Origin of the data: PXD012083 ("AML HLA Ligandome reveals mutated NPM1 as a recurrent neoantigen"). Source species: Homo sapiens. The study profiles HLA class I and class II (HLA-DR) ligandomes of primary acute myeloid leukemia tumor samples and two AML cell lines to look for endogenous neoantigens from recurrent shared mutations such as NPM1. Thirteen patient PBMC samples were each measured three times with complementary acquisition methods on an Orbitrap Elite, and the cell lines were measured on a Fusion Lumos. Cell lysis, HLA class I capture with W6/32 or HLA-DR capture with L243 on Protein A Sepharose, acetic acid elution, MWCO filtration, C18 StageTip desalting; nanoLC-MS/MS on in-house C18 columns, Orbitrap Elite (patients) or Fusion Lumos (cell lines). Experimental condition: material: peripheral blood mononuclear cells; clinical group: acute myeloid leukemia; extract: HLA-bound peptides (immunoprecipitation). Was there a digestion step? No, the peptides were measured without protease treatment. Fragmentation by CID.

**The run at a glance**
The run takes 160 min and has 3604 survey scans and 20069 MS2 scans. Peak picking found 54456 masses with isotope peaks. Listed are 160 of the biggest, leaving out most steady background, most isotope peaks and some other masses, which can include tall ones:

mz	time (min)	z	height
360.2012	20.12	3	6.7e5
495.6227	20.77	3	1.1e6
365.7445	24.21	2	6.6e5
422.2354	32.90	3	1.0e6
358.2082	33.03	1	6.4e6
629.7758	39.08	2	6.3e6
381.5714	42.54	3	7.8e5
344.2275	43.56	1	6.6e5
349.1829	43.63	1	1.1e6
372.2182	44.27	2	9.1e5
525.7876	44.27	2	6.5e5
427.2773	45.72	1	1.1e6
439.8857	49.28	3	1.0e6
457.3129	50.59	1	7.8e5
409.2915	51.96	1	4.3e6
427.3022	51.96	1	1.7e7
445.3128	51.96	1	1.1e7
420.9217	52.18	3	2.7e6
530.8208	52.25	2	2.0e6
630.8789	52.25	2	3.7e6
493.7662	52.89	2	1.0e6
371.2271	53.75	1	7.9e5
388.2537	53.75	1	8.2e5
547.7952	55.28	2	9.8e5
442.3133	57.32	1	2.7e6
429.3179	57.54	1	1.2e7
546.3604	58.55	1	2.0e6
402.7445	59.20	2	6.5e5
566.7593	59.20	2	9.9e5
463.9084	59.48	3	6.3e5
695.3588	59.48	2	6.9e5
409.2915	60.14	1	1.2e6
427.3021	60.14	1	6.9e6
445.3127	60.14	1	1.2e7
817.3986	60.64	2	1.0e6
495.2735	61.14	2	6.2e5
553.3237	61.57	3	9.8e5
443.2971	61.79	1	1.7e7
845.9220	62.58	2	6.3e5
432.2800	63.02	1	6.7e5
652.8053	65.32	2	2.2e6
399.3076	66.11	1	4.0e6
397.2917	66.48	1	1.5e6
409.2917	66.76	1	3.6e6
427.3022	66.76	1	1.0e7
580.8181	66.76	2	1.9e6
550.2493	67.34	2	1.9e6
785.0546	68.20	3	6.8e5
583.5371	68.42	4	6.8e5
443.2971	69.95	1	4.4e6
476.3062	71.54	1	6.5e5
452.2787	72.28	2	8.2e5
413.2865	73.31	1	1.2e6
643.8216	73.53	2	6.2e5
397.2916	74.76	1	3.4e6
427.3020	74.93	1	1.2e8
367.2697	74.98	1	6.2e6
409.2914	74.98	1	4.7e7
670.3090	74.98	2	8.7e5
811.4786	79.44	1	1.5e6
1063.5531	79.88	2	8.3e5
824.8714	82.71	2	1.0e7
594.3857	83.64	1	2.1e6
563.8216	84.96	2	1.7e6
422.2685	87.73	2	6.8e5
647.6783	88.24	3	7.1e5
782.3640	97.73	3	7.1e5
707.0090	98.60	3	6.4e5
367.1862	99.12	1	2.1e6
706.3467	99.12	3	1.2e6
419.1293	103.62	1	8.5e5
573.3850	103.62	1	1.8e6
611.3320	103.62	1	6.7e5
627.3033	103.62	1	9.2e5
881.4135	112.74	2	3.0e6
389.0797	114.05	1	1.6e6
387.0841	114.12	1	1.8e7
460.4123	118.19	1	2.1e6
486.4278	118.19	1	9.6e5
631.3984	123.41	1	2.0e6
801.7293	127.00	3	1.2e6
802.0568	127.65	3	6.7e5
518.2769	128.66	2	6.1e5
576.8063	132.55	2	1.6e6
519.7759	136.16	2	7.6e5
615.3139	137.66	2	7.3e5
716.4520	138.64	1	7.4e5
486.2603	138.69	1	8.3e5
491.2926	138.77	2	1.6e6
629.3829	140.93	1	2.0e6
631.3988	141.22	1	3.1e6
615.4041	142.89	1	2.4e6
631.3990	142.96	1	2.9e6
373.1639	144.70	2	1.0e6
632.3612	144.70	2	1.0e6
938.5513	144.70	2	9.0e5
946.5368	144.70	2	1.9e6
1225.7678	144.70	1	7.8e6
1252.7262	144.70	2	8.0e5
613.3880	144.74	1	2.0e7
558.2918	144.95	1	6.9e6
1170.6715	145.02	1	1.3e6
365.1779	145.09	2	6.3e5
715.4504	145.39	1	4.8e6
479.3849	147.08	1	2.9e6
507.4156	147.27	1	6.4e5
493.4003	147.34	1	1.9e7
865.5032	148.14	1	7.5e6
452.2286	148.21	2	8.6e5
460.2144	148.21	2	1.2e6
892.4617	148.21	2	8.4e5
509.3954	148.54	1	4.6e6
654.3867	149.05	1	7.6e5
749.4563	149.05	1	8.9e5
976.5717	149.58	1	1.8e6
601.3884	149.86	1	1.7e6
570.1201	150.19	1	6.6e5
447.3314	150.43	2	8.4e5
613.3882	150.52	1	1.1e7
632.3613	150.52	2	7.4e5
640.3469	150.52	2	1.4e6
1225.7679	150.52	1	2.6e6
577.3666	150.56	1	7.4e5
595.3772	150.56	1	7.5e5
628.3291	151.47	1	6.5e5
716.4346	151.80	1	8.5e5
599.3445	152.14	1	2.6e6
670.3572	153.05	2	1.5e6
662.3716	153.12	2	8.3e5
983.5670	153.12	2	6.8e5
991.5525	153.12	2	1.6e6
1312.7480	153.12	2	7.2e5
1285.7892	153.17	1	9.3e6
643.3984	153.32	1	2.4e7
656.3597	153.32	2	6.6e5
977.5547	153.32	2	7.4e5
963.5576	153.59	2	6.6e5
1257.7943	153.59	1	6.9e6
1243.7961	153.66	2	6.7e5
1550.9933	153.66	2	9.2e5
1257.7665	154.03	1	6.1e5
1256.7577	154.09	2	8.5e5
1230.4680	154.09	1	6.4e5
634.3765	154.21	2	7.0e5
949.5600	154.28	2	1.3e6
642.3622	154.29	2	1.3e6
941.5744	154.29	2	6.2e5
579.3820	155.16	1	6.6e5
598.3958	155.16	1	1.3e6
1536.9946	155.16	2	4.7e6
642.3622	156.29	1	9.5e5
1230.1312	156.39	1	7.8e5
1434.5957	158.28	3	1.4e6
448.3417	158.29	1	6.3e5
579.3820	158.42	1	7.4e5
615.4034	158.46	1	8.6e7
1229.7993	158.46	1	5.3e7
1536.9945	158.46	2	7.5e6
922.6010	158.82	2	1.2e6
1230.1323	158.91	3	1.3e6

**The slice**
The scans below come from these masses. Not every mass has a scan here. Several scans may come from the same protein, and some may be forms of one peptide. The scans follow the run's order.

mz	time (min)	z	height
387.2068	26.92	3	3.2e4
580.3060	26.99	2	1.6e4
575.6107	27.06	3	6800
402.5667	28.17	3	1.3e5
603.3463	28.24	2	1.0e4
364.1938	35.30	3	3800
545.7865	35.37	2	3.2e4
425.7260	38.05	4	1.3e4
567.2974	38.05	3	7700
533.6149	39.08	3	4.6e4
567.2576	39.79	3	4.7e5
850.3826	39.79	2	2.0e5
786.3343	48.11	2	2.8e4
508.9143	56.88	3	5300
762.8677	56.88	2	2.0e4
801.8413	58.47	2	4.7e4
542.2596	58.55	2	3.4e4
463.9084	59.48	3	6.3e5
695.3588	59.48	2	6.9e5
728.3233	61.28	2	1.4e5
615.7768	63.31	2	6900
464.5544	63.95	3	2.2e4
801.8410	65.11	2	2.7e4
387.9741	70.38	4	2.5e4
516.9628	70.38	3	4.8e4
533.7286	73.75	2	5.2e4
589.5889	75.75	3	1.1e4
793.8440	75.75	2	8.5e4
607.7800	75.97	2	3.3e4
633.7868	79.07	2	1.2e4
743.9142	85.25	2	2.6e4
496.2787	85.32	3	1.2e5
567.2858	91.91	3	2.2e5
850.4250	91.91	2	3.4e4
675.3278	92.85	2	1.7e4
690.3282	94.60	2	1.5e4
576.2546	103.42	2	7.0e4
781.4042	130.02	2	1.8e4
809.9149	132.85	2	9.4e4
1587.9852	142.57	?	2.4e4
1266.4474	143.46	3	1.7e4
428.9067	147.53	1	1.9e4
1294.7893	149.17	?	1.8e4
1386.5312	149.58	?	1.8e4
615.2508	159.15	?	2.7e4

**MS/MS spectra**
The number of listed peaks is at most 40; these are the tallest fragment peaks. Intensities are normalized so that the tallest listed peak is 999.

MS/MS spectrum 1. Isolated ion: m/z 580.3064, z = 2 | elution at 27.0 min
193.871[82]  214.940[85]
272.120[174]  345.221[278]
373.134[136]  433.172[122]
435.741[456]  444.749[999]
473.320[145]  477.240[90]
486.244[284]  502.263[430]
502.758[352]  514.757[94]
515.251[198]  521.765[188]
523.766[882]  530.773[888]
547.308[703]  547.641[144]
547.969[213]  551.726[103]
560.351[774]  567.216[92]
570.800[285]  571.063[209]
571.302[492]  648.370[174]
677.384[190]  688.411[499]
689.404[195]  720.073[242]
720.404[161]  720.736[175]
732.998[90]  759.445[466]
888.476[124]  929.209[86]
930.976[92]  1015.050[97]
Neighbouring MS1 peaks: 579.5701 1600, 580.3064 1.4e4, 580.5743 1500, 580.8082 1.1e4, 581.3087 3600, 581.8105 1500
Best candidate: VGDEAQSKRGI
Confidence in the match: 0.99
Peak assignments: 272.120 -> b3 | 345.221 -> y3 | 373.134 -> internal-GDEA | 435.741 -> y8-H2O^2 | 444.749 -> y8^2 | 473.320 -> y4 | 477.240 -> b9-H2O^2 | 486.244 -> b9^2 | 502.263 -> y9^2 | 514.757 -> b10^2 | 521.765 -> y10-H2O^2 | 530.773 -> y10^2 | 560.351 -> y5 | 571.302 -> precursor-H2O^2 | 688.411 -> y6 | 759.445 -> y7 | 888.476 -> y8

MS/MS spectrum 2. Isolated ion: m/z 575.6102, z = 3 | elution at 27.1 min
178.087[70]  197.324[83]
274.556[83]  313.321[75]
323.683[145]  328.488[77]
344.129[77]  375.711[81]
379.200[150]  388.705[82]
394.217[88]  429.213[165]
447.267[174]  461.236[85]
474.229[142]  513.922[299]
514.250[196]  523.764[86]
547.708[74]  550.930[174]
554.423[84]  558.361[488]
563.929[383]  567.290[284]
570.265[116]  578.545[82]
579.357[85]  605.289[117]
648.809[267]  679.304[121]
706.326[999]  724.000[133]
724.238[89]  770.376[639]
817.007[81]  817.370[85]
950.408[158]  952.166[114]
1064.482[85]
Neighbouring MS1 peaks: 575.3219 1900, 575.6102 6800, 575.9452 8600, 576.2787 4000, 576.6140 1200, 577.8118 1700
Best candidate: GQKDSYVGDEAQSKRG
Confidence in the match: 0.99
Peak assignments: 323.683 -> y6^2 | 379.200 -> y7-H2O^2 | 429.213 -> b4 | 447.267 -> y4 | 474.229 -> y9^2 | 523.764 -> y10^2 | 605.289 -> y11^2 | 648.809 -> y12^2 | 679.304 -> b6 | 706.326 -> y13^2 | 770.376 -> y14^2 | 817.370 -> b8-H2O | 950.408 -> b9

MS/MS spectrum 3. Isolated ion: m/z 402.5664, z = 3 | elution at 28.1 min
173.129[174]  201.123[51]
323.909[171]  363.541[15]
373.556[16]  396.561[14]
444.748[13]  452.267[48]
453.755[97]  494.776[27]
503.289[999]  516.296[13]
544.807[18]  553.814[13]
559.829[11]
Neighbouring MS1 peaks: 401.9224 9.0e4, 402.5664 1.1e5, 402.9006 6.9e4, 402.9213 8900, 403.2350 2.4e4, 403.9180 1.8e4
Best candidate: SIVGRPRHQGV
Confidence in the match: 0.99
Peak assignments: 173.129 -> a2 | 201.123 -> b2 | 373.556 -> y10^3 | 396.561 -> precursor-H2O^3 | 452.267 -> b8^2 | 453.755 -> y8^2 | 494.776 -> y9-NH3^2 | 503.289 -> y9^2 | 516.296 -> b9^2 | 544.807 -> b10^2 | 559.829 -> y10^2

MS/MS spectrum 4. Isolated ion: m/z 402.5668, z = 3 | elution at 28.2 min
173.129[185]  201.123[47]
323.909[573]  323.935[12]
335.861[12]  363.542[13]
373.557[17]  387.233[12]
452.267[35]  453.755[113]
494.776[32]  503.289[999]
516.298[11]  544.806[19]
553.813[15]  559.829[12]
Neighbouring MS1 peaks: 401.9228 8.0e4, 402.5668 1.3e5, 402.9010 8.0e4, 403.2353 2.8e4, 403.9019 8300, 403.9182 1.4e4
The same precursor as scan 3 and at about the same time. Shared peaks include that scan's b2, b8^2, b9^2, b10^2, y8^2, y9^2, y10^2 and y10^3.
Best candidate: SIVGRPRHQGV
Confidence in the match: 0.99
Peak assignments: 173.129 -> a2 | 201.123 -> b2 | 335.861 -> y9^3 | 373.557 -> y10^3 | 452.267 -> b8^2 | 453.755 -> y8^2 | 494.776 -> y9-NH3^2 | 503.289 -> y9^2 | 516.298 -> b9^2 | 544.806 -> b10^2 | 559.829 -> y10^2

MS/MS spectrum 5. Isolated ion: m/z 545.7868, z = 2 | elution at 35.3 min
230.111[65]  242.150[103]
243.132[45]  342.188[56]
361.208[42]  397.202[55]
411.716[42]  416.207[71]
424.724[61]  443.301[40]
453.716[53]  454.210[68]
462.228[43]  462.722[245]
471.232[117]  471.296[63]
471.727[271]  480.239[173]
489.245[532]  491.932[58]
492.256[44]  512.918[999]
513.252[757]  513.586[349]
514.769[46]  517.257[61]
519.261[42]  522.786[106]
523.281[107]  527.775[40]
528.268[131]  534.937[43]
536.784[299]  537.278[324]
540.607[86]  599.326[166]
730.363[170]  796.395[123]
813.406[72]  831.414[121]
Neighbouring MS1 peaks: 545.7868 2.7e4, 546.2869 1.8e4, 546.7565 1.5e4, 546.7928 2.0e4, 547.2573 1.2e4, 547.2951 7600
Best candidate: ANREKMTQI
Confidence in the match: 0.99
Peak assignments: 242.150 -> y2-H2O | 243.132 -> y2-NH3 | 342.188 -> b3 | 361.208 -> y3 | 416.207 -> b7^2 | 471.232 -> b4 | 471.727 -> b8-NH3^2 | 480.239 -> b8^2 | 489.245 -> internal-KMTQ | 536.784 -> precursor-H2O^2 | 537.278 -> precursor-NH3^2 | 599.326 -> b5 | 730.363 -> b6 | 813.406 -> b7-H2O | 831.414 -> b7

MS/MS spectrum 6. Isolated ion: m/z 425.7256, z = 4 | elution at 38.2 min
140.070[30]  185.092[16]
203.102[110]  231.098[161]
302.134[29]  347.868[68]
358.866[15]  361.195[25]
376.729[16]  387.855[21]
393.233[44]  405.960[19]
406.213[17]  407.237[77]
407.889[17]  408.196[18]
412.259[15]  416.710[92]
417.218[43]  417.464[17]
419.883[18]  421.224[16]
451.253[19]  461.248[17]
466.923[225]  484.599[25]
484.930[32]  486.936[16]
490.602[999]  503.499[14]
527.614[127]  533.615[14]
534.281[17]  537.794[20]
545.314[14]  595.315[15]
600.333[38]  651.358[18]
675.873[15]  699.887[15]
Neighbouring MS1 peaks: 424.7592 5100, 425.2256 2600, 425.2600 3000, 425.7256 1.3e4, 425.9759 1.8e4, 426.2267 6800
Best candidate: TEAPLNPKANREKMT
Confidence in the match: 0.90
Peak assignments: 203.102 -> a2 | 231.098 -> b2 | 302.134 -> b3 | 358.866 -> y9^3 | 361.195 -> y3-H2O | 416.710 -> y7-NH3^2 | 421.224 -> precursor-H2O^4 | 466.923 -> y12^3 | 490.602 -> y13^3 | 527.614 -> b14^3 | 533.615 -> y14^3 | 537.794 -> y9^2 | 651.358 -> y11^2 | 699.887 -> y12^2

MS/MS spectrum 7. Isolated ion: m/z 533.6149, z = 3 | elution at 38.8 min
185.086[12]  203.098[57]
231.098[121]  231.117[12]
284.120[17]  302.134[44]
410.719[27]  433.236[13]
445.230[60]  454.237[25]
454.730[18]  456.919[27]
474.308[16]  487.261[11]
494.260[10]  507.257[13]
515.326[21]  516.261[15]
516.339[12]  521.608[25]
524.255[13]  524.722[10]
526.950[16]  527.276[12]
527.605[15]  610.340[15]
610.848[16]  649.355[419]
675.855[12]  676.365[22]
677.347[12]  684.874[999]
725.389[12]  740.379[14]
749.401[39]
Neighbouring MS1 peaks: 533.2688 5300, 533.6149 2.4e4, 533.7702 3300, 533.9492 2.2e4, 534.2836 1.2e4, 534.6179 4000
Against scan 6, the neutral mass is about 101.05 Da lighter. Recurring here: that scan's b2 and b3. Moved by the same mass, divided by the ion's charge: scan 6's y9^2 to 487.261 (y8^2 here), y12^2 to 649.355 (y11^2 here), y12^3 to 433.236 (y11^3 here), y13^3 to 456.919 (y12^3 here).
Best candidate: TEAPLNPKANREKM
Confidence in the match: 0.90
Peak assignments: 231.098 -> b2 | 284.120 -> b3-H2O | 302.134 -> b3 | 433.236 -> y11^3 | 456.919 -> y12^3 | 487.261 -> y8^2 | 494.260 -> b5-H2O | 527.605 -> precursor-H2O^3 | 649.355 -> y11^2 | 676.365 -> y12-NH3^2 | 677.347 -> y5 | 684.874 -> y12^2 | 725.389 -> b13^2 | 740.379 -> y13-H2O^2 | 749.401 -> y13^2

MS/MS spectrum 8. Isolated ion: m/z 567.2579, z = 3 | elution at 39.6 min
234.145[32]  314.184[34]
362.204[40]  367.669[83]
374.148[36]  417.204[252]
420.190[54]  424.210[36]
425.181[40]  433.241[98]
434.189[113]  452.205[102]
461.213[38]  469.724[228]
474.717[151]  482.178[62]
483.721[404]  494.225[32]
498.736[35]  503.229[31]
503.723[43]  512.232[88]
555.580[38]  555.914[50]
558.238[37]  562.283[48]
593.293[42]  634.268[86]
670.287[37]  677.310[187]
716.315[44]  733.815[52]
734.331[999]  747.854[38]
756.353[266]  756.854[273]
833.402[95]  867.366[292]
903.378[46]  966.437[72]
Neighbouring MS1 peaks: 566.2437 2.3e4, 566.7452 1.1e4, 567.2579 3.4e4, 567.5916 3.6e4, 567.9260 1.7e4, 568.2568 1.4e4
Best candidate: GMGQKDSYVGDEAQSK
Confidence in the match: 0.99
Peak assignments: 234.145 -> y2 | 314.184 -> internal-GQK | 362.204 -> y3 | 367.669 -> y7^2 | 374.148 -> b4 | 417.204 -> y8^2 | 425.181 -> b8-H2O^2 | 433.241 -> y4 | 434.189 -> b8^2 | 474.717 -> b9-H2O^2 | 483.721 -> b9^2 | 494.225 -> internal-KDSY | 498.736 -> y9^2 | 503.229 -> b10-H2O^2 | 503.723 -> b10-NH3^2 | 512.232 -> b10^2 | 562.283 -> y5 | 634.268 -> b12^2 | 677.310 -> y6 | 716.315 -> y7-H2O | 733.815 -> b14^2 | 734.331 -> y7 | 756.353 -> y14^2 | 756.854 -> y14^2+i | 833.402 -> y8 | 867.366 -> b8 | 966.437 -> b9

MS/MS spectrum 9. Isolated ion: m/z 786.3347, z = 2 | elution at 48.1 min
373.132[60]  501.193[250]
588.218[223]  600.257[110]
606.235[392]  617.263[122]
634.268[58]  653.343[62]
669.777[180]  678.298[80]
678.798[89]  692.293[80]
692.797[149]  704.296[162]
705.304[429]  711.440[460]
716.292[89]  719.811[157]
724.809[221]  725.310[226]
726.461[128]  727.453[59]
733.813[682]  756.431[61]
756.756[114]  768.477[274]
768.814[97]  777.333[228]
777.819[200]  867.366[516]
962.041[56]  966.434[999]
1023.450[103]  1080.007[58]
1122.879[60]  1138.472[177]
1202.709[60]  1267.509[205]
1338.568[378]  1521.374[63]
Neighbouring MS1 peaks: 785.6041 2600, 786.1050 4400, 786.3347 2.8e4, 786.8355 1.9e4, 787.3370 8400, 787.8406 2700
Against scan 8, the neutral mass is about 128.10 Da lighter. Shared peaks include scan 8's b8, b9, b12^2 and b14^2. Shifted by that mass, divided by the ion's charge: that scan's y7 to 606.235 (y6 here), y8 to 705.304 (y7 here), y14^2 to 692.293 (y13^2 here).
Best candidate: GMGQKDSYVGDEAQS
Confidence in the match: 0.99
Peak assignments: 373.132 -> internal-GDEA | 588.218 -> y6-H2O | 606.235 -> y6 | 617.263 -> b6 | 634.268 -> b12^2 | 669.777 -> b13^2 | 692.293 -> y13^2 | 704.296 -> b7 | 705.304 -> y7 | 724.809 -> b14-H2O^2 | 725.310 -> b14-NH3^2 | 733.813 -> b14^2 | 777.333 -> precursor-H2O^2 | 777.819 -> precursor-NH3^2 | 867.366 -> b8 | 966.434 -> b9 | 1023.450 -> b10 | 1138.472 -> b11 | 1267.509 -> b12 | 1338.568 -> b13

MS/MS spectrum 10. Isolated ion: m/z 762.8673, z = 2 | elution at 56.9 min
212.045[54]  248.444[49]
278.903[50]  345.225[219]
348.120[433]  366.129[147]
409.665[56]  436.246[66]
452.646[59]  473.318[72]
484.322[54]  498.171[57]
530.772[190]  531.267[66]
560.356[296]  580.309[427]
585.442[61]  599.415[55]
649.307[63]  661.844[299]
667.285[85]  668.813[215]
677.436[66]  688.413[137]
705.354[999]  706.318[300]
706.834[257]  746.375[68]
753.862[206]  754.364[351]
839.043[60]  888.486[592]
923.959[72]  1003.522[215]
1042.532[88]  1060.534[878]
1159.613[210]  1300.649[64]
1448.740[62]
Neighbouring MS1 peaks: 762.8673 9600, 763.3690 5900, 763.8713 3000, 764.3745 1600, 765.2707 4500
Against scan 1, the neutral mass is about 365.12 Da heavier. Recurring here: scan 1's y3, y4, y5, y6, y8 and y10^2. Shifted by that mass, divided by the ion's charge: scan 1's b9^2 to 668.813 (b12^2 here).
Best candidate: DSYVGDEAQSKRGI
Confidence in the match: 0.99
Peak assignments: 345.225 -> y3 | 348.120 -> b3-H2O | 366.129 -> b3 | 473.318 -> y4 | 530.772 -> y10^2 | 560.356 -> y5 | 580.309 -> y11^2 | 661.844 -> y12^2 | 668.813 -> b12^2 | 688.413 -> y6 | 705.354 -> y13^2 | 753.862 -> precursor-H2O^2 | 754.364 -> precursor-NH3^2 | 888.486 -> y8 | 1003.522 -> y9 | 1042.532 -> y10-H2O | 1060.534 -> y10 | 1159.613 -> y11

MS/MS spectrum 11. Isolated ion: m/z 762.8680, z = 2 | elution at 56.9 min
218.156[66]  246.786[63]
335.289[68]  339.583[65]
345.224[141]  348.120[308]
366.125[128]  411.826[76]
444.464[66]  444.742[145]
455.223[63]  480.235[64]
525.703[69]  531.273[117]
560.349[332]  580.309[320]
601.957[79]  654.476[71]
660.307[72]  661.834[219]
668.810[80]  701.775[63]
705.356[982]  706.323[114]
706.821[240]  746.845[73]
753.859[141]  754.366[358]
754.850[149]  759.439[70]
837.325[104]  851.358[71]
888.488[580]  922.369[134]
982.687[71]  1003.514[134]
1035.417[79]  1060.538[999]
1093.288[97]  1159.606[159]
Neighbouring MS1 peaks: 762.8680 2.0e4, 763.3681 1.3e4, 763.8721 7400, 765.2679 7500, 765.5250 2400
Same precursor as scan 10 and at about the same time. Shared peaks include scan 10's y5, y8, y9, y10, y11, y11^2, y12^2 and y13^2.
Best candidate: DSYVGDEAQSKRGI
Confidence in the match: 0.99
Peak assignments: 345.224 -> y3 | 348.120 -> b3-H2O | 366.125 -> b3 | 444.742 -> y8^2 | 560.349 -> y5 | 580.309 -> y11^2 | 661.834 -> y12^2 | 668.810 -> b12^2 | 705.356 -> y13^2 | 753.859 -> precursor-H2O^2 | 759.439 -> y7 | 837.325 -> b8 | 888.488 -> y8 | 1003.514 -> y9 | 1060.538 -> y10 | 1159.606 -> y11

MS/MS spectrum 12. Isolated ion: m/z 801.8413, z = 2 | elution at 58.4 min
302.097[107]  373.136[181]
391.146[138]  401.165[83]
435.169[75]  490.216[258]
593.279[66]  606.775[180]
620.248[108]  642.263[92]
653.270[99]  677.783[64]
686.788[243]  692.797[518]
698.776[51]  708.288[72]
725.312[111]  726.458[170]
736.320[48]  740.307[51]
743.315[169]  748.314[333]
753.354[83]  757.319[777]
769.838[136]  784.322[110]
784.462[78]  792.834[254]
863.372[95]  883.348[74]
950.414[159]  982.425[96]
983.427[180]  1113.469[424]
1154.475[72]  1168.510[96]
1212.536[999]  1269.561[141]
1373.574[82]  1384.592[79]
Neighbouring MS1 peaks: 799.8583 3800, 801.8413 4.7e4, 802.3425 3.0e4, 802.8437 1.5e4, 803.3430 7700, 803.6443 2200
Best candidate: MVGM(ox)GQKDSYVGDEA
Confidence in the match: 0.99
Peak assignments: 302.097 -> internal-GDE | 373.136 -> y4-H2O | 391.146 -> y4 | 401.165 -> internal-VGDE | 435.169 -> b4 | 490.216 -> y5 | 606.775 -> b11^2 | 620.248 -> b6 | 653.270 -> y6 | 677.783 -> y13-H2O^2 | 686.788 -> y13^2 | 692.797 -> b13^2 | 736.320 -> y14^2 | 740.307 -> y7 | 748.314 -> b14-H2O^2 | 757.319 -> b14^2 | 769.838 -> precursor-CH4SO^2 | 792.834 -> precursor-H2O^2 | 863.372 -> b8 | 950.414 -> b9 | 983.427 -> y9 | 1113.469 -> b10 | 1168.510 -> y11 | 1212.536 -> b11 | 1269.561 -> b12 | 1384.592 -> b13

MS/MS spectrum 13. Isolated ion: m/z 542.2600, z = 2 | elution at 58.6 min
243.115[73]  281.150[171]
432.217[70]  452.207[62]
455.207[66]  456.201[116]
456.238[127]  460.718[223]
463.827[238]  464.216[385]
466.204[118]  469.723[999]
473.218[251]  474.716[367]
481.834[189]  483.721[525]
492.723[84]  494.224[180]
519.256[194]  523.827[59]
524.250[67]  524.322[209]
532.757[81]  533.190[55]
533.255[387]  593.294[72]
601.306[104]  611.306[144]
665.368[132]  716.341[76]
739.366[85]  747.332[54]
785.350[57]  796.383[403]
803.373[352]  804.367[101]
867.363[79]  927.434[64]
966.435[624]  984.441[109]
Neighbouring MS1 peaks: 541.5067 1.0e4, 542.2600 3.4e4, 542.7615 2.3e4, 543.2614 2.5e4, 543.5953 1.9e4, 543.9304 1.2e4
Best candidate: VGMGQKDSYV
Confidence in the match: 0.99
Peak assignments: 281.150 -> y2 | 455.207 -> b5-H2O | 464.216 -> y8^2 | 473.218 -> b5 | 474.716 -> b9-H2O^2 | 483.721 -> b9^2 | 492.723 -> y9^2 | 494.224 -> internal-KDSY | 533.255 -> precursor-H2O^2 | 593.294 -> y5-H2O | 601.306 -> b6 | 611.306 -> y5 | 716.341 -> b7 | 739.366 -> y6 | 796.383 -> y7 | 803.373 -> b8 | 927.434 -> y8 | 966.435 -> b9 | 984.441 -> y9

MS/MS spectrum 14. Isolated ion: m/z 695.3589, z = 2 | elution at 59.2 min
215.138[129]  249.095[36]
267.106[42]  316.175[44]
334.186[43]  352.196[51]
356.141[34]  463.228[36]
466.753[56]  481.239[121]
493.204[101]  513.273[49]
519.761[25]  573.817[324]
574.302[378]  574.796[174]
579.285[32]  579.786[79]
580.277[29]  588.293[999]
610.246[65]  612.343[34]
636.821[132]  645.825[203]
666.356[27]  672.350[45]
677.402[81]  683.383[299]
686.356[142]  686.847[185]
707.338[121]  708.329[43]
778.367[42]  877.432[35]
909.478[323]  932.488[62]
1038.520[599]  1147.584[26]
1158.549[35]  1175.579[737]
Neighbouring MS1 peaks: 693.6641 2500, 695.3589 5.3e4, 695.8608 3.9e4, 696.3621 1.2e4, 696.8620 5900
Best candidate: NELRVAPEEHPV
Confidence in the match: 0.99
Peak assignments: 215.138 -> y2 | 249.095 -> internal-EH-H2O | 267.106 -> internal-EH | 334.186 -> y3-H2O | 352.196 -> y3 | 463.228 -> y4-H2O | 481.239 -> y4 | 493.204 -> internal-PEEH | 513.273 -> b4 | 519.761 -> b9^2 | 573.817 -> y10^2 | 579.285 -> b10-H2O^2 | 579.786 -> b10-NH3^2 | 588.293 -> b10^2 | 612.343 -> b5 | 636.821 -> b11^2 | 666.356 -> b6-NH3 | 683.383 -> b6 | 686.356 -> precursor-H2O^2 | 686.847 -> precursor-NH3^2 | 707.338 -> y6 | 778.367 -> y7 | 877.432 -> y8 | 909.478 -> b8 | 1038.520 -> b9 | 1147.584 -> a10 | 1158.549 -> b10-NH3 | 1175.579 -> b10

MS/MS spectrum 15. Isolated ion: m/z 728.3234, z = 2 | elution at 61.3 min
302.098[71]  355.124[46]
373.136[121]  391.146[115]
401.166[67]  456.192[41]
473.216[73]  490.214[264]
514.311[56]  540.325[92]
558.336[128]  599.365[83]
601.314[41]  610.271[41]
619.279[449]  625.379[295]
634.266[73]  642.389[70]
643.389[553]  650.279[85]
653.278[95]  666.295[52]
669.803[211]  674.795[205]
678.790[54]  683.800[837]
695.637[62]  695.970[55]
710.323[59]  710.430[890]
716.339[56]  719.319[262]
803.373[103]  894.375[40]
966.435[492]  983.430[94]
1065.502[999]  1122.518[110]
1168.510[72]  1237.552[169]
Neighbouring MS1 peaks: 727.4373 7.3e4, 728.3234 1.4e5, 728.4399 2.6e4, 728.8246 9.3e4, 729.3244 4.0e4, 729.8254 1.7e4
Compared with scan 13, this peptide measures about 372.13 Da heavier. Recurring here: that scan's b5, b6, b7, b8 and b9. Moved by the same mass, divided by the ion's charge: scan 13's y2 to 653.278 (y6 here), y5 to 983.430 (y9 here), y7 to 1168.510 (y11 here), y8^2 to 650.279 (y12^2 here), y9^2 to 678.790 (y13^2 here).
Best candidate: VGMGQKDSYVGDEA
Confidence in the match: 0.99
Peak assignments: 302.098 -> internal-GDE | 373.136 -> y4-H2O | 391.146 -> y4 | 401.166 -> internal-VGDE | 456.192 -> b5-NH3 | 473.216 -> b5 | 490.214 -> y5 | 601.314 -> b6 | 610.271 -> b12-H2O^2 | 619.279 -> b12^2 | 650.279 -> y12^2 | 653.278 -> y6 | 674.795 -> b13-H2O^2 | 678.790 -> y13^2 | 683.800 -> b13^2 | 716.339 -> b7 | 719.319 -> precursor-H2O^2 | 803.373 -> b8 | 966.435 -> b9 | 983.430 -> y9 | 1065.502 -> b10 | 1122.518 -> b11 | 1168.510 -> y11 | 1237.552 -> b12

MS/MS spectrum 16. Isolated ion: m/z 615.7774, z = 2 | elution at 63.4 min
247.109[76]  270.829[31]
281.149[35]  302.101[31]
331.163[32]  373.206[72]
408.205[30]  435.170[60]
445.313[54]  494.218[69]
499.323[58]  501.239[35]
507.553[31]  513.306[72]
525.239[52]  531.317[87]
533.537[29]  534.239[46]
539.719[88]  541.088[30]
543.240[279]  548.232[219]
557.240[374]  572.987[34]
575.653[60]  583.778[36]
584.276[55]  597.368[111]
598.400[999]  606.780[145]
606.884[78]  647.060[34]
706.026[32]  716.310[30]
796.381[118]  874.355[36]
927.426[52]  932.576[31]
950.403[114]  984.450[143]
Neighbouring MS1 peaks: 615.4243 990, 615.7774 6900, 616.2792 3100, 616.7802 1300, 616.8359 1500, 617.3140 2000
Relative to scan 12, this peptide measures about 372.13 Da lighter. The peaks in common include that scan's b4 and b9. Shifted by that mass: that scan's y6 to 281.149 (y2 here), y11 to 796.381 (y7 here).
Best candidate: M(ox)VGMGQKDSYV
Confidence in the match: 0.99
Peak assignments: 247.109 -> b2 | 281.149 -> y2 | 331.163 -> internal-KDS | 435.170 -> b4 | 548.232 -> b10-H2O^2 | 557.240 -> b10^2 | 583.778 -> precursor-CH4SO^2 | 606.780 -> precursor-H2O^2 | 796.381 -> y7 | 927.426 -> y8 | 950.403 -> b9 | 984.450 -> y9

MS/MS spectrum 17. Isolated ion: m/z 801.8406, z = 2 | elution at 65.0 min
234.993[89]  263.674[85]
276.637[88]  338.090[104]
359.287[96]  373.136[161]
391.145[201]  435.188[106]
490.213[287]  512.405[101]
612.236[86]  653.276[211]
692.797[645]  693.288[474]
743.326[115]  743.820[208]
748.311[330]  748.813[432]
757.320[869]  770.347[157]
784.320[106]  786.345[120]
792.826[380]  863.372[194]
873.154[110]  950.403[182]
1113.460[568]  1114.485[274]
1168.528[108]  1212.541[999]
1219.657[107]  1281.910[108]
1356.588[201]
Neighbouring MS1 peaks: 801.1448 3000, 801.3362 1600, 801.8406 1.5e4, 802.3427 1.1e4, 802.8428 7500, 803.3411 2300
Same precursor as scan 12, but 7 min later. A modification may sit on another residue here, which would move the fragments between the two sites. Recurring here: that scan's b10, b11, b13^2, b14^2, y4, y5, y6 and y11.
Best candidate: M(ox)VGMGQKDSYVGDEA
Confidence in the match: 0.75
Next best: MVGM(ox)GQKDSYVGDEA, probability 0.20
Positional isomers that this scan does not fully resolve.
Peak assignments under the best match: 373.136 -> y4-H2O | 391.145 -> y4 | 435.188 -> internal-YVGD | 490.213 -> y5 | 653.276 -> y6 | 692.797 -> b13^2 | 748.311 -> b14-H2O^2 | 748.813 -> b14-NH3^2 | 757.320 -> b14^2 | 792.826 -> precursor-H2O^2 | 863.372 -> b8 | 950.403 -> b9 | 1113.460 -> b10 | 1168.528 -> y11 | 1212.541 -> b11 | 1356.588 -> y13

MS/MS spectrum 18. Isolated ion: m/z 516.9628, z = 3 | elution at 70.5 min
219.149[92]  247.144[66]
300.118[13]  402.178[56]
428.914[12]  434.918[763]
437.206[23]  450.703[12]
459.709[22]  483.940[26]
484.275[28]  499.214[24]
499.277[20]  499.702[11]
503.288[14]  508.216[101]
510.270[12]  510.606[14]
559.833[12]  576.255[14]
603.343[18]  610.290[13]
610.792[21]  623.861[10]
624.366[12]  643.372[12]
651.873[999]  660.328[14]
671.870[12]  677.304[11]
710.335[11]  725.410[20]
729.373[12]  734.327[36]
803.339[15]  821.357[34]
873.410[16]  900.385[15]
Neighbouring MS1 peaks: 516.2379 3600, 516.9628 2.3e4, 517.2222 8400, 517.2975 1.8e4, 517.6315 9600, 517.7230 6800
Against scan 4, the neutral mass is about 343.19 Da heavier. Recurring here: that scan's y9^2 and y10^2. Moved by the same mass, divided by the ion's charge: that scan's b8^2 to 623.861 (b11^2 here).
Best candidate: VFPSIVGRPRHQGV
Confidence in the match: 0.99
Peak assignments: 219.149 -> a2 | 247.144 -> b2 | 434.918 -> y12^3 | 483.940 -> y13^3 | 484.275 -> y13^3+i | 503.288 -> y9^2 | 559.833 -> y10^2 | 603.343 -> y11^2 | 623.861 -> b11^2 | 624.366 -> b11^2+i | 643.372 -> b6 | 651.873 -> y12^2 | 725.410 -> y13^2

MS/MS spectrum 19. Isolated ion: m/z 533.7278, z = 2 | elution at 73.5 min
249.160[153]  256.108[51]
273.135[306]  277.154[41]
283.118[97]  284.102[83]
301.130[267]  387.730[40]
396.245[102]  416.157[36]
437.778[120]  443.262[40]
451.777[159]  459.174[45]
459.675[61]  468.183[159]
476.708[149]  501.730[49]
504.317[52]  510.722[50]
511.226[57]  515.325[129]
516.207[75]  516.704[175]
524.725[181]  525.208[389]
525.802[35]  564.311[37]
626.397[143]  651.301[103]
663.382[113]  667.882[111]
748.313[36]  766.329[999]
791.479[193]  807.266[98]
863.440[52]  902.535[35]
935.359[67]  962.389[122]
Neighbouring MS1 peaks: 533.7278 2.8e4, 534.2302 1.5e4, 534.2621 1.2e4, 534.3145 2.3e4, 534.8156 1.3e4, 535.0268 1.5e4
Best candidate: NWDDM(ox)EKI
Confidence in the match: 0.99
Peak assignments: 273.135 -> a2 | 283.118 -> b2-H2O | 284.102 -> b2-NH3 | 301.130 -> b2 | 416.157 -> b3 | 459.174 -> b7-H2O^2 | 468.183 -> b7^2 | 476.708 -> y7^2 | 501.730 -> precursor-CH4SO^2 | 524.725 -> precursor-H2O^2 | 651.301 -> y5 | 748.313 -> y6-H2O | 766.329 -> y6 | 807.266 -> b6 | 935.359 -> b7

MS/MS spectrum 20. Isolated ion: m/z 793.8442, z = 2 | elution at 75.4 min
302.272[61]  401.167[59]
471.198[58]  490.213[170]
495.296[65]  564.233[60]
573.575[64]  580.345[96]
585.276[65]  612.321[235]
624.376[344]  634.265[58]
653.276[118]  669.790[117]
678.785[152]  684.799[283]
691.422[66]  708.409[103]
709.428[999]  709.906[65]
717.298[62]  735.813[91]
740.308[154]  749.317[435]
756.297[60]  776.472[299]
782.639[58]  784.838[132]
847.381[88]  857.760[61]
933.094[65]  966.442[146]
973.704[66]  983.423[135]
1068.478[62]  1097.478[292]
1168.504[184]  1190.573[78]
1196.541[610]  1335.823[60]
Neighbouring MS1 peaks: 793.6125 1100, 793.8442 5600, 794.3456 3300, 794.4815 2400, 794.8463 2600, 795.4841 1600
Against scan 12, the neutral mass is about 15.99 Da lighter. Recurring here: scan 12's y5, y6, y7, y9 and y11. Moved by the same mass, divided by the ion's charge: scan 12's b8 to 847.381, b10 to 1097.478, b11 to 1196.541, b13^2 to 684.799, b14^2 to 749.317.
Best candidate: MVGMGQKDSYVGDEA
Confidence in the match: 0.99
Peak assignments: 401.167 -> b4-H2O | 490.213 -> y5 | 653.276 -> y6 | 669.790 -> y13-H2O^2 | 678.785 -> y13^2 | 684.799 -> b13^2 | 740.308 -> y7 | 749.317 -> b14^2 | 784.838 -> precursor-H2O^2 | 847.381 -> b8 | 983.423 -> y9 | 1097.478 -> b10 | 1168.504 -> y11 | 1196.541 -> b11

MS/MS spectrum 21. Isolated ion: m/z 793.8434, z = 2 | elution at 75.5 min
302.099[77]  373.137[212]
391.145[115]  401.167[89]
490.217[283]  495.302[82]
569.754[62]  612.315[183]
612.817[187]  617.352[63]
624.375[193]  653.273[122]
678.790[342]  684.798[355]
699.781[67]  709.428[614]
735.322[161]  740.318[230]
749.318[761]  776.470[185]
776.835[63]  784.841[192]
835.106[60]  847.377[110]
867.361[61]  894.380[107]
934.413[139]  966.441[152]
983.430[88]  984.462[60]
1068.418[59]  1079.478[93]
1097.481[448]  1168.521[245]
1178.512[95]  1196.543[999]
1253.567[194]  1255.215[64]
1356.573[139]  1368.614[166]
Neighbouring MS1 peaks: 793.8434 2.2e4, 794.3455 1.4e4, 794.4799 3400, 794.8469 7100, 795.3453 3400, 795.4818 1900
Same precursor as scan 20 and at about the same time. Shared peaks include that scan's b13^2, b14^2, y5, y6, y7, y9, y11 and y13^2.
Best candidate: MVGMGQKDSYVGDEA
Confidence in the match: 0.99
Peak assignments: 302.099 -> internal-GDE | 373.137 -> y4-H2O | 391.145 -> y4 | 401.167 -> b4-H2O | 490.217 -> y5 | 653.273 -> y6 | 678.790 -> y13^2 | 684.798 -> b13^2 | 740.318 -> y7 | 749.318 -> b14^2 | 784.841 -> precursor-H2O^2 | 847.377 -> b8 | 934.413 -> b9 | 983.430 -> y9 | 1079.478 -> b10-H2O | 1097.481 -> b10 | 1168.521 -> y11 | 1196.543 -> b11 | 1253.567 -> b12 | 1356.573 -> y13 | 1368.614 -> b13

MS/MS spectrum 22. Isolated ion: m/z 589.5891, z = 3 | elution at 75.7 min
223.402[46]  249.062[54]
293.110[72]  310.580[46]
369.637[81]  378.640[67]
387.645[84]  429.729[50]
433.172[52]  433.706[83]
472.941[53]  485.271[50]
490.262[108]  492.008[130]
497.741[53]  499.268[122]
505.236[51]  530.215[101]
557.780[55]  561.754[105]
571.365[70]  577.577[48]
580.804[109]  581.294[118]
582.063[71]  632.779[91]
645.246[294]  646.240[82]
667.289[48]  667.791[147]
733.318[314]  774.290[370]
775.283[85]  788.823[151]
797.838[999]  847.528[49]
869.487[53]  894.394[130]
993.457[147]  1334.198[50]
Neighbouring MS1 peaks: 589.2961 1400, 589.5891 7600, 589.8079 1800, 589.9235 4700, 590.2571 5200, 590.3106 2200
Best candidate: not identified

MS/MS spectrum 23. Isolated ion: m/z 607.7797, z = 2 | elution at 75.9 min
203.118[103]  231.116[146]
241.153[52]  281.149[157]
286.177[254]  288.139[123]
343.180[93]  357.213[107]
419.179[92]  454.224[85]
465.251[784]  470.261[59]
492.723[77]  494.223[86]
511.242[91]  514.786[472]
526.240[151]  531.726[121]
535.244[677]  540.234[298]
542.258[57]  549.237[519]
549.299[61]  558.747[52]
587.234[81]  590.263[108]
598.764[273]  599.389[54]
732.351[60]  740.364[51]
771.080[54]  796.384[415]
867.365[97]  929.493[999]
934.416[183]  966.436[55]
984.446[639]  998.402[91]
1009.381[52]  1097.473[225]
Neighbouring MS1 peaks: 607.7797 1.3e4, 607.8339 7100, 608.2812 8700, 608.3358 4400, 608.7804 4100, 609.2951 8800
Against scan 16, the neutral mass is about 16.00 Da lighter. The peaks in common include that scan's y2, y7 and y9. Shifted by that mass, divided by the ion's charge: scan 16's b2 to 231.116, b4 to 419.179, b9 to 934.416, b10^2 to 549.237.
Best candidate: MVGMGQKDSYV
Confidence in the match: 0.99
Peak assignments: 203.118 -> a2 | 231.116 -> b2 | 281.149 -> y2 | 288.139 -> b3 | 419.179 -> b4 | 492.723 -> y9^2 | 494.223 -> internal-KDSY | 540.234 -> b10-H2O^2 | 542.258 -> y10^2 | 549.237 -> b10^2 | 587.234 -> b6-NH3 | 732.351 -> b7 | 796.384 -> y7 | 934.416 -> b9 | 966.436 -> y9-H2O | 984.446 -> y9 | 1097.473 -> b10

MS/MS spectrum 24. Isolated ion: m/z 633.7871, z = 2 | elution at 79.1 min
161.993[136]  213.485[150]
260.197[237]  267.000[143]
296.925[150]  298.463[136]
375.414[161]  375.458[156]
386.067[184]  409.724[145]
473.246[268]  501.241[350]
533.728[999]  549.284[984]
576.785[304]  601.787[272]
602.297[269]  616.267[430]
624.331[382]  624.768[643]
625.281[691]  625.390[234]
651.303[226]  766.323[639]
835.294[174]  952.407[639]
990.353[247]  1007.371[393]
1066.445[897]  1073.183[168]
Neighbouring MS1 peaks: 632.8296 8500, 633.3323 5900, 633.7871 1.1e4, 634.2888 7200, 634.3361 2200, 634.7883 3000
Compared with scan 19, the neutral mass is about 200.12 Da heavier. Recurring here: scan 19's y5 and y6. Shifted by that mass: that scan's b2 to 501.241 (b4 here), b3 to 616.267 (b5 here), b6 to 1007.371 (b8 here).
Best candidate: VTNWDDM(ox)EKI
Confidence in the match: 0.99
Peak assignments: 260.197 -> y2 | 473.246 -> a4 | 501.241 -> b4 | 533.728 -> y8^2 | 601.787 -> precursor-CH4SO^2 | 616.267 -> b5 | 624.768 -> precursor-H2O^2 | 625.281 -> precursor-NH3^2 | 651.303 -> y5 | 766.323 -> y6 | 952.407 -> y7 | 990.353 -> b8-NH3 | 1007.371 -> b8 | 1066.445 -> y8

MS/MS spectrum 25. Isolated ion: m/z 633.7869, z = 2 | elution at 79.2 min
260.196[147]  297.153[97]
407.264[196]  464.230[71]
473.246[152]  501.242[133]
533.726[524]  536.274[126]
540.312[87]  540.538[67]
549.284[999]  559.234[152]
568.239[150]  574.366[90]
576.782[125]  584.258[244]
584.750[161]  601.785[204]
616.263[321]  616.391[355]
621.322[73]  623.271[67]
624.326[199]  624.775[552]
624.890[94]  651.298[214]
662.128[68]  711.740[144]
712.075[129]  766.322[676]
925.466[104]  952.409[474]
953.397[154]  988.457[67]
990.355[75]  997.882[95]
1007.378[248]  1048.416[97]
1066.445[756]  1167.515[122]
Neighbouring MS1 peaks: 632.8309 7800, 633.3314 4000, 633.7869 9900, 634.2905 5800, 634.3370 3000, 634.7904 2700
Same precursor as scan 24 and at about the same time. The peaks in common include that scan's b5, b8, y2, y5, y6, y7, y8 and y8^2.
Best candidate: VTNWDDM(ox)EKI
Confidence in the match: 0.99
Peak assignments: 260.196 -> y2 | 297.153 -> b3-H2O | 473.246 -> a4 | 501.242 -> b4 | 533.726 -> y8^2 | 536.274 -> y4 | 559.234 -> b9-H2O^2 | 568.239 -> b9^2 | 584.258 -> y9^2 | 601.785 -> precursor-CH4SO^2 | 616.263 -> b5 | 624.775 -> precursor-H2O^2 | 651.298 -> y5 | 766.322 -> y6 | 952.409 -> y7 | 990.355 -> b8-NH3 | 1007.378 -> b8 | 1066.445 -> y8 | 1167.515 -> y9

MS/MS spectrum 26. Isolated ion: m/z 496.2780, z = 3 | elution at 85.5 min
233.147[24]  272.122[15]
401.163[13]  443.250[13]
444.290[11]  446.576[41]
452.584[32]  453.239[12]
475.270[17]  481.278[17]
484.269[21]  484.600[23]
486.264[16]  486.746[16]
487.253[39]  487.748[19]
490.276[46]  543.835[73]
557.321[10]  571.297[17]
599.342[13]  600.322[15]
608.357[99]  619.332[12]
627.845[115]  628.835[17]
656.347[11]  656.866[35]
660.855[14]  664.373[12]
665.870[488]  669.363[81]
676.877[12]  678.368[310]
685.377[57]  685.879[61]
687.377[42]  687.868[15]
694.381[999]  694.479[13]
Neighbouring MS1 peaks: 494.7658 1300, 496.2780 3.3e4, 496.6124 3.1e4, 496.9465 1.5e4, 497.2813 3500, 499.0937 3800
Compared with scan 1, this peptide measures about 327.21 Da heavier. Recurring here: that scan's b3. Moved by the same mass, divided by the ion's charge: that scan's b10^2 to 678.368 (b13^2 here), y8^2 to 608.357 (y11^2 here), y9^2 to 665.870 (y12^2 here), y10^2 to 694.381 (y13^2 here).
Best candidate: VGDEAQSKRGILTL
Confidence in the match: 0.99
Peak assignments: 233.147 -> y2 | 272.122 -> b3 | 401.163 -> b4 | 444.290 -> y8^2 | 490.276 -> precursor-H2O^3 | 543.835 -> y10^2 | 571.297 -> b11^2 | 608.357 -> y11^2 | 619.332 -> b12-NH3^2 | 627.845 -> b12^2 | 656.866 -> y12-H2O^2 | 665.870 -> y12^2 | 669.363 -> b13-H2O^2 | 678.368 -> b13^2 | 685.377 -> y13-H2O^2 | 685.879 -> y13-H2O^2+i | 694.381 -> y13^2

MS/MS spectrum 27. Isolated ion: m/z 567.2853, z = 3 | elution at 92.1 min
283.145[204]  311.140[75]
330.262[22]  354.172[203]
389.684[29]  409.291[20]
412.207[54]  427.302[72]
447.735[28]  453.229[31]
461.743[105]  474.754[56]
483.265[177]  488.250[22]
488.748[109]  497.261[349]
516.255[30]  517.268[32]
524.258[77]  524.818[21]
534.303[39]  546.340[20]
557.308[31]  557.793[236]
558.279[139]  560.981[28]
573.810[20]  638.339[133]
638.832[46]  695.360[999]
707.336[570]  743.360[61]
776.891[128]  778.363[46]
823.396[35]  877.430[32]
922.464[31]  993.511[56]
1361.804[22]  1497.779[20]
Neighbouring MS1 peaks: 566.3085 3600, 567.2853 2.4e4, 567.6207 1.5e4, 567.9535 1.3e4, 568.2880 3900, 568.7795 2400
Against scan 14, the neutral mass is about 310.13 Da heavier. Shared peaks include scan 14's y6, y7, y8 and y10^2. Moved by the same mass, divided by the ion's charge: that scan's b4 to 823.396 (b6 here), b5 to 922.464 (b7 here), b6 to 993.511 (b8 here), b10^2 to 743.360 (b12^2 here).
Best candidate: FYNELRVAPEEHPV
Confidence in the match: 0.90
Next best: FYNELRVAPDEHPI, probability 0.10
The fragments do not clearly separate these candidates.
Peak assignments under the best match: 283.145 -> a2 | 311.140 -> b2 | 354.172 -> y6^2 | 389.684 -> y7^2 | 412.207 -> b6^2 | 453.229 -> b7-NH3^2 | 461.743 -> b7^2 | 488.250 -> b8-H2O^2 | 488.748 -> b8-NH3^2 | 497.261 -> b8^2 | 517.268 -> y9^2 | 573.810 -> y10^2 | 638.339 -> y11^2 | 695.360 -> y12^2 | 707.336 -> y6 | 743.360 -> b12^2 | 776.891 -> y13^2 | 778.363 -> y7 | 823.396 -> b6 | 877.430 -> y8 | 922.464 -> b7 | 993.511 -> b8

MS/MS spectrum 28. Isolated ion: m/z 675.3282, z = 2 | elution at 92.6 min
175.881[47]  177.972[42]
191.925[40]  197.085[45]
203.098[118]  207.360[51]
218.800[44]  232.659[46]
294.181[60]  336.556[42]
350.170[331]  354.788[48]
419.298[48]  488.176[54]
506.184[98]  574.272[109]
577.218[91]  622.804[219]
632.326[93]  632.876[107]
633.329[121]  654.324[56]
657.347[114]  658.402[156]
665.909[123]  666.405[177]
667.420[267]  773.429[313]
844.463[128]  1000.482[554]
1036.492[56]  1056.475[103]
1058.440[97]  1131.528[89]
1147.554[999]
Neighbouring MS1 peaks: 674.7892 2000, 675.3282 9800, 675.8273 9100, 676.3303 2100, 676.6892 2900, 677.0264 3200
Best candidate: FAGDDAPRAVFPS
Confidence in the match: 0.99
Peak assignments: 350.170 -> y3 | 488.176 -> b5-H2O | 506.184 -> b5 | 574.272 -> b11^2 | 577.218 -> b6 | 622.804 -> b12^2 | 773.429 -> y7 | 844.463 -> y8 | 1000.482 -> b10 | 1131.528 -> y11 | 1147.554 -> b11

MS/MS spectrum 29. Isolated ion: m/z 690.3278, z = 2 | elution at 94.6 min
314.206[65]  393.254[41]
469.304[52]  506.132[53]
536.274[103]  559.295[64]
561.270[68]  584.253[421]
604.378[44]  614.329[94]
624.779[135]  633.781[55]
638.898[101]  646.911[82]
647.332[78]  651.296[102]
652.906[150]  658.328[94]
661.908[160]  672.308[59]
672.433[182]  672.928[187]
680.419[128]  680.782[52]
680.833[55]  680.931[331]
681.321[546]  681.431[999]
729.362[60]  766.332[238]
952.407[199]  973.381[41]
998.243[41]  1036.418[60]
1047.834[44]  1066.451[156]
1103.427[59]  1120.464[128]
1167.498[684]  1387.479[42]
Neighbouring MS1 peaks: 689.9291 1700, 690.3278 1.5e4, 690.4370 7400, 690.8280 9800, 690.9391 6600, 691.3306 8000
Against scan 24, the neutral mass is about 113.08 Da heavier. Shared peaks include that scan's y5, y6, y7 and y8. Shifted by that mass: scan 24's b4 to 614.329 (b5 here), b5 to 729.362 (b6 here), b8 to 1120.464 (b9 here).
Best candidate: IVTNWDDM(ox)EKI
Confidence in the match: 0.99
Peak assignments: 314.206 -> b3 | 536.274 -> y4 | 584.253 -> y9^2 | 614.329 -> b5 | 624.779 -> b10^2 | 633.781 -> y10^2 | 651.296 -> y5 | 658.328 -> precursor-CH4SO^2 | 681.321 -> precursor-H2O^2 | 729.362 -> b6 | 766.332 -> y6 | 952.407 -> y7 | 1066.451 -> y8 | 1103.427 -> b9-NH3 | 1120.464 -> b9 | 1167.498 -> y9

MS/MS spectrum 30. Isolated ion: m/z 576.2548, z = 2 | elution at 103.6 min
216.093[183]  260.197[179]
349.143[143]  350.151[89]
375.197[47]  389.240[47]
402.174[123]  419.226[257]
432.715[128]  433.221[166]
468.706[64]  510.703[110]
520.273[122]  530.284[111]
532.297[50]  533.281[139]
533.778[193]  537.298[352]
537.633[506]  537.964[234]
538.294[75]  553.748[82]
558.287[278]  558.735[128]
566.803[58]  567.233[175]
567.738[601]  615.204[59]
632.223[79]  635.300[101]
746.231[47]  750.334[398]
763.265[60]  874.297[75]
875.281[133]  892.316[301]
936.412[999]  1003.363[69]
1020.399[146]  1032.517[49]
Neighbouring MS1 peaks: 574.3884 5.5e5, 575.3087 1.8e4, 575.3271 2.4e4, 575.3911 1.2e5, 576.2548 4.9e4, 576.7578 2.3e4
Compared with scan 19, this peptide measures about 85.05 Da heavier. Shifted by that mass, divided by the ion's charge: that scan's b6 to 892.316 (b7 here), b7 to 1020.399 (b8 here), b7^2 to 510.703 (b8^2 here).
Best candidate: TNWDDMEKI
Confidence in the match: 0.99
Peak assignments: 216.093 -> b2 | 260.197 -> y2 | 389.240 -> y3 | 402.174 -> b3 | 468.706 -> y7^2 | 510.703 -> b8^2 | 520.273 -> y4 | 567.738 -> precursor-NH3^2 | 615.204 -> b5-NH3 | 632.223 -> b5 | 635.300 -> y5 | 746.231 -> b6-NH3 | 750.334 -> y6 | 763.265 -> b6 | 874.297 -> b7-H2O | 875.281 -> b7-NH3 | 892.316 -> b7 | 936.412 -> y7 | 1003.363 -> b8-NH3 | 1020.399 -> b8

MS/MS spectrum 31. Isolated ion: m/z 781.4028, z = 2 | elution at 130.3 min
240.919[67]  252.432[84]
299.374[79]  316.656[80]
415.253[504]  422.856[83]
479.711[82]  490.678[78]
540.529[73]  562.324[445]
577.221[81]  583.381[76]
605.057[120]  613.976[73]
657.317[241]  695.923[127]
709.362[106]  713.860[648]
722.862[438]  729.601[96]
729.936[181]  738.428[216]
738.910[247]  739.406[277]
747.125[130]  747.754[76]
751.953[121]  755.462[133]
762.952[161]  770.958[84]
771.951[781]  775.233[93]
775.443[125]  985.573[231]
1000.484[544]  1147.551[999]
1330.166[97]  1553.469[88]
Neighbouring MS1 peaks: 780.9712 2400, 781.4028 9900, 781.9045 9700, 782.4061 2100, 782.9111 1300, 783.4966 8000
Against scan 28, the neutral mass is about 212.15 Da heavier. Shared peaks include scan 28's b6, b10 and b11. Shifted by that mass: that scan's y3 to 562.324 (y5 here), y7 to 985.573 (y9 here).
Best candidate: FAGDDAPRAVFPSIV
Confidence in the match: 0.90
Peak assignments: 415.253 -> y4 | 562.324 -> y5 | 577.221 -> b6 | 657.317 -> b13-H2O^2 | 713.860 -> b14-H2O^2 | 722.862 -> b14^2 | 985.573 -> y9 | 1000.484 -> b10 | 1147.551 -> b11

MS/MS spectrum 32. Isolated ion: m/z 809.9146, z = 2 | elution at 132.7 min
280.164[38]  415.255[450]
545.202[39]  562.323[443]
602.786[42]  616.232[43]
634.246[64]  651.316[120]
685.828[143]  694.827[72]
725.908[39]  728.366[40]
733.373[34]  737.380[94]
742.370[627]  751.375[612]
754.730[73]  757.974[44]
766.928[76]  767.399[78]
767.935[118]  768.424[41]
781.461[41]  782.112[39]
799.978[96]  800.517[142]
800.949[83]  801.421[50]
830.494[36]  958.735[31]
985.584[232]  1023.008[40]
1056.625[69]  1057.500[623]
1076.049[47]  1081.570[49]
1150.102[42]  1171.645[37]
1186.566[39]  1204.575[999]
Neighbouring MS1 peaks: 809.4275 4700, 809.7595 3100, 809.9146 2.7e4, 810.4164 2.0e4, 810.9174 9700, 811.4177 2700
Compared with scan 31, the neutral mass is about 57.02 Da heavier. The peaks in common include scan 31's y4, y5 and y9. Shifted by that mass, divided by the ion's charge: scan 31's b6 to 634.246 (b7 here), b10 to 1057.500 (b11 here), b11 to 1204.575 (b12 here), b14^2 to 751.375 (b15^2 here).
Best candidate: GFAGDDAPRAVFPSIV
Confidence in the match: 0.99
Peak assignments: 415.255 -> y4 | 545.202 -> b6-H2O | 562.323 -> y5 | 602.786 -> b12^2 | 616.232 -> b7-H2O | 634.246 -> b7 | 651.316 -> b13^2 | 685.828 -> b14-H2O^2 | 694.827 -> b14^2 | 742.370 -> b15-H2O^2 | 751.375 -> b15^2 | 985.584 -> y9 | 1056.625 -> y10 | 1057.500 -> b11 | 1171.645 -> y11 | 1186.566 -> b12-H2O | 1204.575 -> b12

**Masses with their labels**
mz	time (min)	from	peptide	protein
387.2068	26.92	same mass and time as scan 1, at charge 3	VGDEAQSKRGI	ACTB (or a close relative)
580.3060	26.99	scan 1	VGDEAQSKRGI	ACTB (or a close relative)
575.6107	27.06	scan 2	GQKDSYVGDEAQSKRG	ACTB (or a close relative)
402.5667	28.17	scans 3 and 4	SIVGRPRHQGV	ACTB (or a close relative)
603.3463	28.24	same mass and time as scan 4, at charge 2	SIVGRPRHQGV	ACTB (or a close relative)
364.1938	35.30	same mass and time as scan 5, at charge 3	ANREKMTQI	ACTB (or a close relative)
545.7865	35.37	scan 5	ANREKMTQI	ACTB (or a close relative)
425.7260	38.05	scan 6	TEAPLNPKANREKMT	ACTB (or a close relative)
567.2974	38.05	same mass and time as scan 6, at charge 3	TEAPLNPKANREKMT	ACTB (or a close relative)
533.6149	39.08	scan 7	TEAPLNPKANREKM	ACTB (or a close relative)
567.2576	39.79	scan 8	GMGQKDSYVGDEAQSK	ACTB (or a close relative)
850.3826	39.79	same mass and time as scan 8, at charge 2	GMGQKDSYVGDEAQSK	ACTB (or a close relative)
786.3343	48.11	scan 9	GMGQKDSYVGDEAQS	ACTB (or a close relative)
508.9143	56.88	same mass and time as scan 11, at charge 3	DSYVGDEAQSKRGI	ACTB (or a close relative)
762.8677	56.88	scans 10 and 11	DSYVGDEAQSKRGI	ACTB (or a close relative)
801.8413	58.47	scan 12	MVGM(ox)GQKDSYVGDEA	ACTB (or a close relative)
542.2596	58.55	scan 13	VGMGQKDSYV	ACTB (or a close relative)
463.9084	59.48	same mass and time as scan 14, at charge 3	NELRVAPEEHPV	ACTB (or a close relative)
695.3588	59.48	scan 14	NELRVAPEEHPV	ACTB (or a close relative)
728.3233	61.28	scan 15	VGMGQKDSYVGDEA	ACTB (or a close relative)
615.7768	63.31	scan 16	M(ox)VGMGQKDSYV	ACTB (or a close relative)
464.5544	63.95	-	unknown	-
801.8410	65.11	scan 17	M(ox)VGMGQKDSYVGDEA (site uncertain)	ACTB (or a close relative)
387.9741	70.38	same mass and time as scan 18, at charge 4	VFPSIVGRPRHQGV	ACTB (or a close relative)
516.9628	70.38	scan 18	VFPSIVGRPRHQGV	ACTB (or a close relative)
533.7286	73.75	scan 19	NWDDM(ox)EKI	ACTB (or a close relative)
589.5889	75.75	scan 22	unknown	-
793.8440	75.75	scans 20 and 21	MVGMGQKDSYVGDEA	ACTB (or a close relative)
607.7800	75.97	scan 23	MVGMGQKDSYV	ACTB (or a close relative)
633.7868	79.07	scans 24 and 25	VTNWDDM(ox)EKI	ACTB (or a close relative)
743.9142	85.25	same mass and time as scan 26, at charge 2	VGDEAQSKRGILTL	ACTB (or a close relative)
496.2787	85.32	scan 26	VGDEAQSKRGILTL	ACTB (or a close relative)
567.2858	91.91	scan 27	FYNELRVAPEEHPV	ACTB (or a close relative)
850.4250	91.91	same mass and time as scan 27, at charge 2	FYNELRVAPEEHPV	ACTB (or a close relative)
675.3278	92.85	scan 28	FAGDDAPRAVFPS	ACTB (or a close relative)
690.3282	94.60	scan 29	IVTNWDDM(ox)EKI	ACTB (or a close relative)
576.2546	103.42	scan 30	TNWDDMEKI	ACTB (or a close relative)
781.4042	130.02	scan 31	FAGDDAPRAVFPSIV	ACTB (or a close relative)
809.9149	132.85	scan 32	GFAGDDAPRAVFPSIV	ACTB (or a close relative)
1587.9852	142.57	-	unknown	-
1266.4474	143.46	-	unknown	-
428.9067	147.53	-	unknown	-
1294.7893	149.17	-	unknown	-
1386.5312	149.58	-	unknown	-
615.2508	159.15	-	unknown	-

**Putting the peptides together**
- Scans 1, 2, 3, 4, 5, 6, 7, 8, 9, 10, 11, 12, 13, 14, 15, 16, 17, 18, 19, 20, 21, 23, 24, 25, 26, 27, 28, 29, 30, 31 and 32: 24 peptides of Actin, cytoplasmic 1 (ACTB, P60709). These scans cover residues 20-67, 75-85, 90-103 and 106-122 of its 375 residues. Each could also come from a close relative.